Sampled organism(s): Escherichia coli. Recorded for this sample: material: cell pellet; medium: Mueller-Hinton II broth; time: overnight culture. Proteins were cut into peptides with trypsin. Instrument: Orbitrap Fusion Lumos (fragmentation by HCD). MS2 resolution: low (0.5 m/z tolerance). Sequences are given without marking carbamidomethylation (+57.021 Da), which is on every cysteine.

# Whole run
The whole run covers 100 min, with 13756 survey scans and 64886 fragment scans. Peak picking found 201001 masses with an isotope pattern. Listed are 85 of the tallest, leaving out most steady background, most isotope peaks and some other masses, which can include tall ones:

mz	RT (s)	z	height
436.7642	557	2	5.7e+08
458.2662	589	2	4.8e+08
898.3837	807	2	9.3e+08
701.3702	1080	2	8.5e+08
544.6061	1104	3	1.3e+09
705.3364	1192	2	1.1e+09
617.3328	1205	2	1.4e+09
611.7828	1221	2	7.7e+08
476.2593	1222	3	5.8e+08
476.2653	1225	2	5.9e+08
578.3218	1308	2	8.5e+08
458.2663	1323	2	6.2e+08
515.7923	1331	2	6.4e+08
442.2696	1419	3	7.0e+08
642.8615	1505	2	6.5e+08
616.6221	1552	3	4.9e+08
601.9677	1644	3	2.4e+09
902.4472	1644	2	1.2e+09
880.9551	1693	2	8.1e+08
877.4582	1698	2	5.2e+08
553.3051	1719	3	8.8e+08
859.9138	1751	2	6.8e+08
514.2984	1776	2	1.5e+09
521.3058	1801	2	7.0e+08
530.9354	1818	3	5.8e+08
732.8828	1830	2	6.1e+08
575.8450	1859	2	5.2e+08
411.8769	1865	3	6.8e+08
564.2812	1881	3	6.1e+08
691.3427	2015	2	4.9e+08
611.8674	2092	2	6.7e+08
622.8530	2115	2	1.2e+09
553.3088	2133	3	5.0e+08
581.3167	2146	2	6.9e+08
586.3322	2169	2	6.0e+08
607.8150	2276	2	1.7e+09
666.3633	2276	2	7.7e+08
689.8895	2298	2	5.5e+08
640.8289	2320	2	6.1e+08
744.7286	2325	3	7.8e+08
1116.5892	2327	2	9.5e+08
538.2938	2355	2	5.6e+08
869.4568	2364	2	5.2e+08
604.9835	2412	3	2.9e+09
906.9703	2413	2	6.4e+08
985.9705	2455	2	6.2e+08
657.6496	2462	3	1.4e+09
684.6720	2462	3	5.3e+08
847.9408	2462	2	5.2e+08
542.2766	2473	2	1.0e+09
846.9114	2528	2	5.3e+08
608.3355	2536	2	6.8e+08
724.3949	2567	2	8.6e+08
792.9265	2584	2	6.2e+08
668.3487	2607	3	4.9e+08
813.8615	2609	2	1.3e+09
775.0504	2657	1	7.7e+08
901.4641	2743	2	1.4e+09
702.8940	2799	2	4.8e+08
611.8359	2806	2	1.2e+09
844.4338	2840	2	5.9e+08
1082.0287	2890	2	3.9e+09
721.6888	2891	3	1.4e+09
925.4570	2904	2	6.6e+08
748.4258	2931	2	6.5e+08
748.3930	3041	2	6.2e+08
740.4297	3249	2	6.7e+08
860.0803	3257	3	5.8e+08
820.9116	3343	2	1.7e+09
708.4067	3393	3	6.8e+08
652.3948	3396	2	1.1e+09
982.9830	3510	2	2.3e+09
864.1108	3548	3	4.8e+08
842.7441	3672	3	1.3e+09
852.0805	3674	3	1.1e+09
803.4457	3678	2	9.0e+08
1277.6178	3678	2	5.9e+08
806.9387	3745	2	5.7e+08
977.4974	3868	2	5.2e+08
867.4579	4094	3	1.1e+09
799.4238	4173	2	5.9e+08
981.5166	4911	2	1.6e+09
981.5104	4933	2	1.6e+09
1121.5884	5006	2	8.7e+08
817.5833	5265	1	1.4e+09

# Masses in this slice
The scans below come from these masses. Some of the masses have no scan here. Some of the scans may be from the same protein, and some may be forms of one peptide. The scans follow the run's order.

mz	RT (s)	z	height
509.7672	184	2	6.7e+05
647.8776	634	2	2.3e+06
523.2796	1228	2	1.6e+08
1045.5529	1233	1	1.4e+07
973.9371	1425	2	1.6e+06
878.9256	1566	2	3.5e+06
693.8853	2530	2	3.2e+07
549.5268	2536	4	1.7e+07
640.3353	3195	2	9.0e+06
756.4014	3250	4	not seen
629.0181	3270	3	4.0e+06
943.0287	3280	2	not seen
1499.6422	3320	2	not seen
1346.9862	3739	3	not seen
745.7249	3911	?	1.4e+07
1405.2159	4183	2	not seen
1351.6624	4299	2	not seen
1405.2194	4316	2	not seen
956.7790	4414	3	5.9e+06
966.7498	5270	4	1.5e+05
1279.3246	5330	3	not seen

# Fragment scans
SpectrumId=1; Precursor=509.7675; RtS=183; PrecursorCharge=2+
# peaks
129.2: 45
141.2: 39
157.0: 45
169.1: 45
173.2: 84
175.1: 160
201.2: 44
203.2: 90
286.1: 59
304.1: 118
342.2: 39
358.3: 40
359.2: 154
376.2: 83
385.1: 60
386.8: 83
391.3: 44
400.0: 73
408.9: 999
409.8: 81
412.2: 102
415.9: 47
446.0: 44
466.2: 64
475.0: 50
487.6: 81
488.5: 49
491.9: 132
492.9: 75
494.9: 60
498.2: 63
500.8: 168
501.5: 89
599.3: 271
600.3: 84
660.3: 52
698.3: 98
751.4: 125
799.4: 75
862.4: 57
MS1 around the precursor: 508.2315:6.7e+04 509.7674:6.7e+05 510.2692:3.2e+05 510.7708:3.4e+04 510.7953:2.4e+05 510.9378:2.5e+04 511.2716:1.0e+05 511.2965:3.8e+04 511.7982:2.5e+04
Annotation:
- 157.0: y(1)-18
- 175.1: y(1) or a(2)
- 203.2: b(2)
- 286.1: b(3)-18
- 304.1: b(3)
- 342.2: y(3)-17
- 358.3: y(6)^2
- 359.2: y(3)
- 385.1: b(4)-18
- 408.9: y(7)^2
- 466.2: y(8)^2
- 498.2: y(4)-17
- 500.8: precursor-18^2
- 599.3: y(5)-17
- 600.3: y(5)-17 iso1
- 660.3: b(6)
- 698.3: y(6)-17
- 799.4: y(7)-17
Suggested sequence: SDTVTRPSR (confident)

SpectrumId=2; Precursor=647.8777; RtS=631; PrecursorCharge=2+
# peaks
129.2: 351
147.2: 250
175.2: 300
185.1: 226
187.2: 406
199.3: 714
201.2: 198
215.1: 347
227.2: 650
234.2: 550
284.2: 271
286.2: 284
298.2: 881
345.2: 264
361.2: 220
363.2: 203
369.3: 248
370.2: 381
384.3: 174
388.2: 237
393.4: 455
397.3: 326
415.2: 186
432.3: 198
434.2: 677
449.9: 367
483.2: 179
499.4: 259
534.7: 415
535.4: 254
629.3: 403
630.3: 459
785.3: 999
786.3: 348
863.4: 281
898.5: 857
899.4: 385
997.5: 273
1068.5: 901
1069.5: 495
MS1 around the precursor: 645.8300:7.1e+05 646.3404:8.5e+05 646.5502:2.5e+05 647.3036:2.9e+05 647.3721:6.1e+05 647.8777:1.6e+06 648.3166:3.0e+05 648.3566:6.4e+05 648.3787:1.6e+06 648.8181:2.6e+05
Annotation:
- 175.2: y(1)
- 199.3: a(2)
- 227.2: b(2)
- 286.2: y(2)-18
- 298.2: b(3)
- 369.3: a(4)
- 384.3: y(6)-18^2
- 393.4: y(6)^2
- 397.3: b(4)
- 415.2: y(3)-17
- 432.3: y(3)
- 449.9: y(7)^2
- 499.4: y(8)^2
- 534.7: y(9)^2
- 785.3: y(6)
- 786.3: y(6) iso1
- 863.4: b(8)
- 898.5: y(7)
- 899.4: y(7) iso1
- 997.5: y(8)
- 1068.5: y(9)
- 1069.5: y(9) iso1
Suggested sequence: IIAVIHSEKER (confident)

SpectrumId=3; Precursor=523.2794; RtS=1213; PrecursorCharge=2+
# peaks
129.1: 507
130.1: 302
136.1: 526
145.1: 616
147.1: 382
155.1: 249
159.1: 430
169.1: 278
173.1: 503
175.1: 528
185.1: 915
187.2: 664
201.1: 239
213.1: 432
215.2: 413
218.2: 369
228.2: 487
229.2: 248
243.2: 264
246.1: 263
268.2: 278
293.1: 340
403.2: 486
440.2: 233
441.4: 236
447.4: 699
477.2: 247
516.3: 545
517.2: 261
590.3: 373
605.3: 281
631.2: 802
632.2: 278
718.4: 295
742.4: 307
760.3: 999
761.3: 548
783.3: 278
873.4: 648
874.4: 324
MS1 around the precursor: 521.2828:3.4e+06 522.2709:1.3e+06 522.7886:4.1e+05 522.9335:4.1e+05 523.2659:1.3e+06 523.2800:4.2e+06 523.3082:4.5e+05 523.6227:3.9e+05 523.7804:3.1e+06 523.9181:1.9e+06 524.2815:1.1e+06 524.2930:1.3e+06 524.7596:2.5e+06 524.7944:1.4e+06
Annotation:
- 129.1: y(1)-18
- 145.1: a(2)
- 147.1: y(1)
- 155.1: b(2)-18
- 173.1: b(2)
- 201.1: y(2)-17
- 218.2: y(2)
- 268.2: b(3)-18
- 403.2: y(4)
- 516.3: y(5)
- 631.2: y(6)
- 632.2: y(6) iso1
- 760.3: y(7)
- 761.3: y(7) iso1
- 873.4: y(8)
- 874.4: y(8) iso1
Suggested sequence: ATLEDLGQAK (confident)

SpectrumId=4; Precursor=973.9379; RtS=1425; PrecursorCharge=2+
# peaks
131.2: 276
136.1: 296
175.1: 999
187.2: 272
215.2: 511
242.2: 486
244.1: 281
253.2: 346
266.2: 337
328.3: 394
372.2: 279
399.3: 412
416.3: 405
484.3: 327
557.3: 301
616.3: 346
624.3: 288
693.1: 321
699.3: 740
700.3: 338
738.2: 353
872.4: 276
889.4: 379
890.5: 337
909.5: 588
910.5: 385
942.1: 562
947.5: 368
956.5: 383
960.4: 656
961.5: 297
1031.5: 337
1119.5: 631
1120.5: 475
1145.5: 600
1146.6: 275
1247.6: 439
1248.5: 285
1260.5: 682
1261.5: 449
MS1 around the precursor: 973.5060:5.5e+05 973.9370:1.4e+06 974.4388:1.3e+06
Annotation:
- 175.1: y(1)
- 242.2: b(2)
- 416.3: y(3)
- 616.3: y(5)
- 738.2: b(6)
Suggested sequence: LQEDHDNAAW(kyn)M(ox)AEQLR (unlikely)

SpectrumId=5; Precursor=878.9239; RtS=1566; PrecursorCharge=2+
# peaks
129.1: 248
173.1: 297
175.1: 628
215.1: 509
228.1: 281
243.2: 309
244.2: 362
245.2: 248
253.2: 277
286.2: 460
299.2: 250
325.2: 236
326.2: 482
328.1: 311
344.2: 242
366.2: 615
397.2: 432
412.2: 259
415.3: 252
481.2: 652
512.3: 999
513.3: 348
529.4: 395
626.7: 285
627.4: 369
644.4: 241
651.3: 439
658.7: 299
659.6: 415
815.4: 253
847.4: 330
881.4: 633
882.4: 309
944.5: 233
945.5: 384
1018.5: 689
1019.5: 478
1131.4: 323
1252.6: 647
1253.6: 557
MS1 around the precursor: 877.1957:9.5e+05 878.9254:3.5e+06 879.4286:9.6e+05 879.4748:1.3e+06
Annotation:
- 175.1: y(1)
- 215.1: a(2)
- 243.2: b(2)
- 326.2: b(3)-18
- 344.2: b(3)
- 397.2: b(4)-18
- 415.3: b(4)
- 512.3: y(4)
- 513.3: y(4) iso1
- 627.4: y(5)
- 945.5: y(8)
Suggested sequence: ELTAFLHNM(ox)GDHVTR (confident)

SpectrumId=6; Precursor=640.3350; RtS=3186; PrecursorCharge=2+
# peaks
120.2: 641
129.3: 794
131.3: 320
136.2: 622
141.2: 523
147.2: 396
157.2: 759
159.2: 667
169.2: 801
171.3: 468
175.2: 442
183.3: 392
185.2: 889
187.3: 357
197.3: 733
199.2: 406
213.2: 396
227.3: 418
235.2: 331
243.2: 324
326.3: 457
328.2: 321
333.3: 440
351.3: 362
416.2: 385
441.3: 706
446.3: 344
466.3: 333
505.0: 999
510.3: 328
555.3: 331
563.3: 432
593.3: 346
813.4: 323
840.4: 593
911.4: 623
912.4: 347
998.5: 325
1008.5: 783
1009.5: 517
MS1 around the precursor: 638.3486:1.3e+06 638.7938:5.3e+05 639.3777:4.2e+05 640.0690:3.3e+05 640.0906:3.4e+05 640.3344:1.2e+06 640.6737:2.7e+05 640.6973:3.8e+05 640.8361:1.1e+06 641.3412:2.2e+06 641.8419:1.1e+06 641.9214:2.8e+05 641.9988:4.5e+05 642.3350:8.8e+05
Annotation:
- 120.2: imm. F
- 131.3: a(2)
- 147.2: y(1)
- 159.2: b(2)
- 333.3: y(3)
- 351.3: b(4)-18
- 446.3: y(4)
- 505.0: y(9)^2
- 593.3: y(5)
- 840.4: y(7)
- 911.4: y(8)
- 912.4: y(8) iso1
- 1008.5: y(9)
- 1009.5: y(9) iso1
Suggested sequence: SALPAGW(kyn)FIADK (probable)

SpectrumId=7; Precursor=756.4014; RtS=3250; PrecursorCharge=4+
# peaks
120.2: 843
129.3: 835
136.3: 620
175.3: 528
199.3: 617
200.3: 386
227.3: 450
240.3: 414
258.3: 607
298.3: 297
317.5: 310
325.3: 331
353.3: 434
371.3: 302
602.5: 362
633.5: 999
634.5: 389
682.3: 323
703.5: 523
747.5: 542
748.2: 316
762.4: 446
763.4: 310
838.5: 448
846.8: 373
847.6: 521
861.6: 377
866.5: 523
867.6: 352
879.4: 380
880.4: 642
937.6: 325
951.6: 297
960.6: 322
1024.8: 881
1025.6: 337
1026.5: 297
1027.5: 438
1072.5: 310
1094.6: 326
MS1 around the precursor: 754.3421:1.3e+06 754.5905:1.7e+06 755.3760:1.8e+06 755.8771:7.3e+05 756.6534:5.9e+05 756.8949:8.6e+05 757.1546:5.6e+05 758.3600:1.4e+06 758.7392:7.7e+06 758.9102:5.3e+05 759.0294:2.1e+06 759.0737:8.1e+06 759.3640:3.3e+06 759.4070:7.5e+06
Annotation:
- 120.2: imm. F
- 175.3: y(1)
- 199.3: a(2)
- 227.3: b(2)
- 298.3: b(3)
- 317.5: y(5)^2
- 633.5: y(5)
- 634.5: y(5) iso1
- 703.5: b(12)^2
- 762.4: y(6)
- 861.6: y(7)
- 1024.8: b(18)^2
Suggested sequence: IIAVIHSEKERESAEPEELVEPFLTR picked at isotope +1 (likely) / IIAVIHSEKER(cit)ESAEPEELVEPFLTR (unlikely)

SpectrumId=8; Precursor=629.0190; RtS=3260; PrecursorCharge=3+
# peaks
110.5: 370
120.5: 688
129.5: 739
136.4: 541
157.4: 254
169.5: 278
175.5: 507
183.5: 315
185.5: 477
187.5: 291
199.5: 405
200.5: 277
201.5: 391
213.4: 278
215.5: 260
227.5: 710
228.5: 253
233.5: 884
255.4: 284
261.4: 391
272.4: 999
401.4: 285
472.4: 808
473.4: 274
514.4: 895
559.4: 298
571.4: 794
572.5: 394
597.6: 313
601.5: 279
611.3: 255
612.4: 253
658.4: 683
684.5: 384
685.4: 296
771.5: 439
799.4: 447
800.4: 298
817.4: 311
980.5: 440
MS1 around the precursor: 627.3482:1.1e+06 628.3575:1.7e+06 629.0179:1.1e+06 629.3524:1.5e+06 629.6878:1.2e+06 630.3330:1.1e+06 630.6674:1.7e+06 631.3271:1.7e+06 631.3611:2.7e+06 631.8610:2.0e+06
Annotation:
- 175.5: y(1)
- 201.5: y(3)^2
- 233.5: a(2)
- 255.4: y(2)-17
- 261.4: b(2)
- 272.4: y(2)
- 401.4: y(3)
- 472.4: y(4)
- 473.4: y(4) iso1
- 571.4: y(5)
- 572.5: y(5) iso1
- 601.5: b(11)^2
- 684.5: y(6)
- 799.4: y(7)
- 800.4: y(7) iso1
Suggested sequence: FILGEKGEVLDIVAEPR (confident)

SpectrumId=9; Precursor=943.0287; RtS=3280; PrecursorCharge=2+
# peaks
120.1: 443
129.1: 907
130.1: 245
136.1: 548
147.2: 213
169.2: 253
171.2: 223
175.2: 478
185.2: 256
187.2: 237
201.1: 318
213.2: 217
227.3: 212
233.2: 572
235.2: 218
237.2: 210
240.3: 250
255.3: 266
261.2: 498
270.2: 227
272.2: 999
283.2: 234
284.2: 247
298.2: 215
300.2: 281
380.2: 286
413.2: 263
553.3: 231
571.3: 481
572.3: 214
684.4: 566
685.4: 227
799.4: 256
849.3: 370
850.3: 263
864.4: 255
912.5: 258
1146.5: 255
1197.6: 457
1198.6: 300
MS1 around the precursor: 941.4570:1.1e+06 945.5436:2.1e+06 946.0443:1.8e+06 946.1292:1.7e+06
Same neutral mass as scan 8, at another charge and at about the same time. Recurring here: that scan's b(2), y(1), y(2), y(5), y(6) and y(7).
Annotation:
- 175.2: y(1)
- 233.2: a(2)
- 261.2: b(2)
- 272.2: y(2)
- 413.2: b(4)-18
- 553.3: y(5)-18
- 571.3: y(5)
- 572.3: y(5) iso1
- 684.4: y(6)
- 685.4: y(6) iso1
- 799.4: y(7)
- 912.5: y(8)
- 1197.6: y(11)
- 1198.6: y(11) iso1
Suggested sequence: FILGEKGEVLDIVAEPR (confident)

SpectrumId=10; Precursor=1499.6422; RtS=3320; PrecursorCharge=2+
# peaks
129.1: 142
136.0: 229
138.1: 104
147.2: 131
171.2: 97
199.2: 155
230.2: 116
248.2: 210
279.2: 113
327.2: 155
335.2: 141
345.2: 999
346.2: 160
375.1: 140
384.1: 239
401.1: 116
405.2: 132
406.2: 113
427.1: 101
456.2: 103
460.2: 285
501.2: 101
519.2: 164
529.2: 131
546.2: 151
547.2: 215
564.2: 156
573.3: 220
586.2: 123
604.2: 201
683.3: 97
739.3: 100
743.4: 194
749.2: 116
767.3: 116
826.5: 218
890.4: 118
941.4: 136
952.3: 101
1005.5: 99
Annotation:
- 129.1: y(1)-18
- 136.0: imm. Y
- 147.2: y(1)
- 230.2: y(2)-18 or b(3)
- 248.2: y(2)
- 327.2: y(3)-18
- 345.2: y(3)
- 384.1: b(5)-17
- 401.1: b(5)
- 460.2: y(4)
- 546.2: b(6)-18
- 547.2: b(6)-17
- 564.2: b(6)
- 573.3: y(5)
- 604.2: b(7)-17
- 743.4: y(7)
- 767.3: b(8)-17
- 890.4: y(8)
- 941.4: a(10)
- 952.3: b(10)-17
- 1005.5: y(9)
Suggested sequence: GGDGNYGYNAATEEYGNM(ox)IDM(ox)GILDPTK (probable)

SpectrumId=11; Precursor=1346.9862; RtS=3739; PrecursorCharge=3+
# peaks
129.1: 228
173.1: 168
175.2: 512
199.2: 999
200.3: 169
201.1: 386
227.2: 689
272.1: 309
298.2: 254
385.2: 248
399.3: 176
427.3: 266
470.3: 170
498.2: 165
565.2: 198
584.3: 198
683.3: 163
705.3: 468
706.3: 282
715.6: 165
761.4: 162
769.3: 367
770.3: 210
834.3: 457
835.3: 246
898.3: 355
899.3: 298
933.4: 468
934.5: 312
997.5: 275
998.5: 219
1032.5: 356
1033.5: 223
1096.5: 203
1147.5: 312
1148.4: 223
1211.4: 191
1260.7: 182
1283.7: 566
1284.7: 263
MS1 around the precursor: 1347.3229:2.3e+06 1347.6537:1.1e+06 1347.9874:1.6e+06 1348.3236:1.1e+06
Annotation:
- 175.2: y(1)
- 199.2: a(2)
- 227.2: b(2)
- 272.1: y(2)-18
- 298.2: b(3)
- 385.2: y(6)^2
- 399.3: a(4)
- 427.3: b(4)
- 470.3: a(5)
- 498.2: b(5)
- 565.2: y(4)
- 769.3: y(6)
- 770.3: y(6) iso1
- 898.3: y(7)
- 997.5: y(8)
- 998.5: y(8) iso1
- 1096.5: y(9)
- 1211.4: y(10)
- 1283.7: b(12)-18
Suggested sequence: LIAEAM(ox)DKVGKEGVITVEDGTGLQDELDVVEGM(ox)QFDR (probable)

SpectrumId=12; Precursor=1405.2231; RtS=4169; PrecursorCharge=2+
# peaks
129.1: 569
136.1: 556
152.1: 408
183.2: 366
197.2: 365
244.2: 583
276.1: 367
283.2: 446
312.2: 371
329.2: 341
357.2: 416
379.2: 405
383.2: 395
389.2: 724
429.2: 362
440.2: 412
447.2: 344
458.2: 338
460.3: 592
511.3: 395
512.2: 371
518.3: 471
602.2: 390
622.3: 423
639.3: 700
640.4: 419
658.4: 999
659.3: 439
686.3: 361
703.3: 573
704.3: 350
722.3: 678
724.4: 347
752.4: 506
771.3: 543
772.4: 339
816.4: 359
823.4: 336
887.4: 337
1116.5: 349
Annotation:
- 129.1: y(1)-18
- 276.1: y(2)
- 329.2: b(3)-18
- 389.2: y(3)
- 460.3: b(4)
- 518.3: y(4)
- 686.3: b(6)-17
- 703.3: b(6)
- 722.3: y(6)
- 816.4: b(7)
- 887.4: b(8)
Suggested sequence: KAM(ox)LQDIATLTGGTVISEEIGM(ox)ELEK (probable)

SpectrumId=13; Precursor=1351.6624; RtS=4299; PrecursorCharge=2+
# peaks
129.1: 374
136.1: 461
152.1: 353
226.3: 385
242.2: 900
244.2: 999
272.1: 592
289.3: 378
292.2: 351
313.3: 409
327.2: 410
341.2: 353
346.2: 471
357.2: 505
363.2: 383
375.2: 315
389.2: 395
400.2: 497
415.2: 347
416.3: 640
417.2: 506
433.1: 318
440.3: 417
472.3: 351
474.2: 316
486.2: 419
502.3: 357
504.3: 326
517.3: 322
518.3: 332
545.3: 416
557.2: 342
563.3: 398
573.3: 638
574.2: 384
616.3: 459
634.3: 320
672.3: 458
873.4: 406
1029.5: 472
Annotation:
- 129.1: y(1)-18
- 136.1: imm. Y
- 244.2: y(2) or a(3)
- 272.1: b(3)
- 357.2: y(3)
- 400.2: b(4)
- 472.3: y(4)
- 545.3: b(5)-18
- 563.3: b(5)
- 573.3: y(5)
- 616.3: b(6)-18
- 634.3: b(6)
- 672.3: y(6)
- 873.4: b(9)-18
Suggested sequence: SALQYAASVAGLM(ox)ITTECM(ox)VTDLPK (probable)

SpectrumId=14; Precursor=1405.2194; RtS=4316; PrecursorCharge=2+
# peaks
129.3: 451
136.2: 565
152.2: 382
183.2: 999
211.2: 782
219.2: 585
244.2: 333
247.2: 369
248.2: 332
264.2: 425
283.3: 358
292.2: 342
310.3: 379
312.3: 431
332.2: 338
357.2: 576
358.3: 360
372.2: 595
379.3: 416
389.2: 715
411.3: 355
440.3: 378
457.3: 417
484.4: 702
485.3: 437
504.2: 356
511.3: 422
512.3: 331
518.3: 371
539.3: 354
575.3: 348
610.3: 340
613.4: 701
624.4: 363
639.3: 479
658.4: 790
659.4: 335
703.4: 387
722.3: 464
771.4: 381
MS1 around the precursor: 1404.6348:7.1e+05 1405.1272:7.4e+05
Same precursor as scan 12, but 2 min later. The peaks in common include scan 12's b(6), y(3), y(4) and y(6).
Annotation:
- 389.2: y(3)
- 518.3: y(4)
- 703.4: b(6)
- 722.3: y(6)
Suggested sequence: KAM(ox)LQDIATLTGGTVISEEIGM(ox)ELEK (possible)

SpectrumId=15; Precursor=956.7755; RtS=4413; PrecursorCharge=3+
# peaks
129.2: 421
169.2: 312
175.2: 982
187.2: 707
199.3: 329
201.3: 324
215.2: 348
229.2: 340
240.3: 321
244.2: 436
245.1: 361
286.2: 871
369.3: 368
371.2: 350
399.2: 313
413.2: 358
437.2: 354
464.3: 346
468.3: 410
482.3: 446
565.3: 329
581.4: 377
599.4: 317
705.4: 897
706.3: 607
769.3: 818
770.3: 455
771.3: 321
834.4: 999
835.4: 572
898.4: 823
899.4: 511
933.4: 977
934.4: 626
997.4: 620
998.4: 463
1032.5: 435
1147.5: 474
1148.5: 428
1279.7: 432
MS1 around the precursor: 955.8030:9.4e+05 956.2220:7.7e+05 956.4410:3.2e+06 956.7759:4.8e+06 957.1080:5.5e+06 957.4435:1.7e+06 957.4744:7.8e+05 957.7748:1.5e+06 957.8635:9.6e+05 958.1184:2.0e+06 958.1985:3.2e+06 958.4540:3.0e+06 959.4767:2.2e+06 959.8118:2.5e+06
Against scan 11, the neutral mass is about 1170.63 Da lighter. Shared peaks include scan 11's y(1), y(4), y(6), y(7) and y(8).
Annotation:
- 175.2: y(1)
- 187.2: b(2)
- 286.2: b(3)
- 399.2: b(4)
- 437.2: y(3)
- 482.3: b(5)-18
- 565.3: y(4)
- 581.4: b(6)-18
- 599.4: b(6)
- 769.3: y(6)
- 770.3: y(6) iso1
- 898.4: y(7)
- 899.4: y(7) iso1
- 997.4: y(8)
- 998.4: y(8) iso1
Suggested sequence: EGVITVEDGTGLQ(deam)DELDVVEGM(ox)QFDR (possible) / EGVITVEDGTGLQDELDVVEGM(ox)QFDR picked at isotope +1 (unlikely)

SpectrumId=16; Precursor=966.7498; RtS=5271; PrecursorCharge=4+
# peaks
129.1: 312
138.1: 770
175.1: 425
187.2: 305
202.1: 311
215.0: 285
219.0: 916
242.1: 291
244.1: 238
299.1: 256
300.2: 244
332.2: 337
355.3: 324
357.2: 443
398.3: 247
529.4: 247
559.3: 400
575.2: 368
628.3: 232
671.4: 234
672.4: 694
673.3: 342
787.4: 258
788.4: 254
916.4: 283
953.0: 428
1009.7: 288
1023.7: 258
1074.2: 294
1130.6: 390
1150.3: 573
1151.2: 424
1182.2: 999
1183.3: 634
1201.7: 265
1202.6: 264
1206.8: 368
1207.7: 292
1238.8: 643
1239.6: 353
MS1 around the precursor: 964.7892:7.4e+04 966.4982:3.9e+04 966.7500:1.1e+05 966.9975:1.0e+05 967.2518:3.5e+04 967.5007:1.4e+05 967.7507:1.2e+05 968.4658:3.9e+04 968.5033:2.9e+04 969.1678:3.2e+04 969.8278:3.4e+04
Annotation:
- 175.1: y(1)
- 219.0: b(2)
- 332.2: b(3)
- 559.3: y(5)
- 575.2: b(5)
- 672.4: y(6)
- 673.3: y(6) iso1
- 787.4: y(7)
- 916.4: y(8)
- 953.0: y(17)^2
- 1009.7: y(18)^2
- 1074.2: y(19)^2
- 1130.6: y(10)
- 1182.2: y(21)^2
- 1201.7: y(11)
- 1238.8: y(22)^2
Suggested sequence: AM(ox)LQDIATLTGGTVISEEIGM(ox)ELEKATLEDLGQAKR (probable)

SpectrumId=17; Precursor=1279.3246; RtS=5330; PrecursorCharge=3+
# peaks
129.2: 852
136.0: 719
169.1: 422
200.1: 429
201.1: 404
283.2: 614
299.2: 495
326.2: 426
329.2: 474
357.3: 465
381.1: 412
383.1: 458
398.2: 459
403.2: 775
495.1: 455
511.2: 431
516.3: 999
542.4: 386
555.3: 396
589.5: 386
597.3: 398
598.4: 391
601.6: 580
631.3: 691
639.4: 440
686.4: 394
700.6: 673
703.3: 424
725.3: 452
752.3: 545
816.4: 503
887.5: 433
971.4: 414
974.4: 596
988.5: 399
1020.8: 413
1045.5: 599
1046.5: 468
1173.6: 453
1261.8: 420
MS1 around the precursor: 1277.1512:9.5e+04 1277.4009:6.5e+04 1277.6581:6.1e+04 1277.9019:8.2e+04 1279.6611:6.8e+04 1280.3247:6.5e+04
Against scan 12, this peptide measures about 1026.52 Da heavier. Recurring here: scan 12's b(6), b(7) and b(8).
Annotation:
- 200.1: b(2)
- 329.2: b(3)-18 or y(3)-17
- 403.2: y(4)
- 516.3: y(5)
- 631.3: y(6)
- 703.3: b(6)
- 816.4: b(7)
- 887.5: b(8)
- 974.4: y(9)
- 988.5: b(9)
- 1045.5: y(10)
- 1046.5: y(10) iso1
- 1173.6: y(11)
Suggested sequence: KAM(ox)LQDIATLTGGTVISEEIGM(ox)ELEKATLEDLGQAK (probable)

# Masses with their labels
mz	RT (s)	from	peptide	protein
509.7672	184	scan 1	SDTVTRPSR	ltaE
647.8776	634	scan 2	IIAVIHSEKER	rnb
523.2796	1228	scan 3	ATLEDLGQAK	groEL
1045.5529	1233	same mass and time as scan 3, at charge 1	ATLEDLGQAK	groEL
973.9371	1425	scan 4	LQEDHDNAAW(kyn)M(ox)AEQLR (only a guess)	ltaE, if the peptide is right
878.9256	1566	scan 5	ELTAFLHNM(ox)GDHVTR	blaTEM-1
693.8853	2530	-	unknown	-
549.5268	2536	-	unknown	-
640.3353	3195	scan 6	SALPAGW(kyn)FIADK	blaTEM-1
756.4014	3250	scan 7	IIAVIHSEKERESAEPEELVEPFLTR picked at isotope +1 (uncertain)	rnb, if the peptide is right
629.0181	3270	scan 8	FILGEKGEVLDIVAEPR	rnb
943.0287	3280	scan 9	FILGEKGEVLDIVAEPR	rnb
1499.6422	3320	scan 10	GGDGNYGYNAATEEYGNM(ox)IDM(ox)GILDPTK	groEL
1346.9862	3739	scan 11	LIAEAM(ox)DKVGKEGVITVEDGTGLQDELDVVEGM(ox)QFDR	groEL
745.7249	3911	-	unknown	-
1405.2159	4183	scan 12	KAM(ox)LQDIATLTGGTVISEEIGM(ox)ELEK	groEL
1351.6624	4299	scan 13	SALQYAASVAGLM(ox)ITTECM(ox)VTDLPK	groEL
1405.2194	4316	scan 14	KAM(ox)LQDIATLTGGTVISEEIGM(ox)ELEK (uncertain)	groEL, if the peptide is right
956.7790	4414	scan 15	EGVITVEDGTGLQ(deam)DELDVVEGM(ox)QFDR (uncertain)	groEL, if the peptide is right
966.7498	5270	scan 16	AM(ox)LQDIATLTGGTVISEEIGM(ox)ELEKATLEDLGQAKR	groEL
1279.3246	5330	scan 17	KAM(ox)LQDIATLTGGTVISEEIGM(ox)ELEKATLEDLGQAK	groEL

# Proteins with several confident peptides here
- Scans 2, 8 and 9: 2 peptides of Exoribonuclease 2 (rnb, Q8X7D6). These scans cover residues 60-70 and 366-382 of its 644 residues. Scan 7 may belong here too.
- Scans 3, 10, 11, 12, 13, 16 and 17: 7 peptides of Chaperonin GroEL (groEL, P0A6F7). These scans cover residues 161-197, 286-322, 471-498 and 502-526 of its 548 residues. Scans 14 and 15 may belong here too.
- Scans 5 and 6: 2 peptides of Beta-lactamase (blaTEM-1, Q4AE67). These scans cover residues 145-159 and 221-232 of its 286 residues.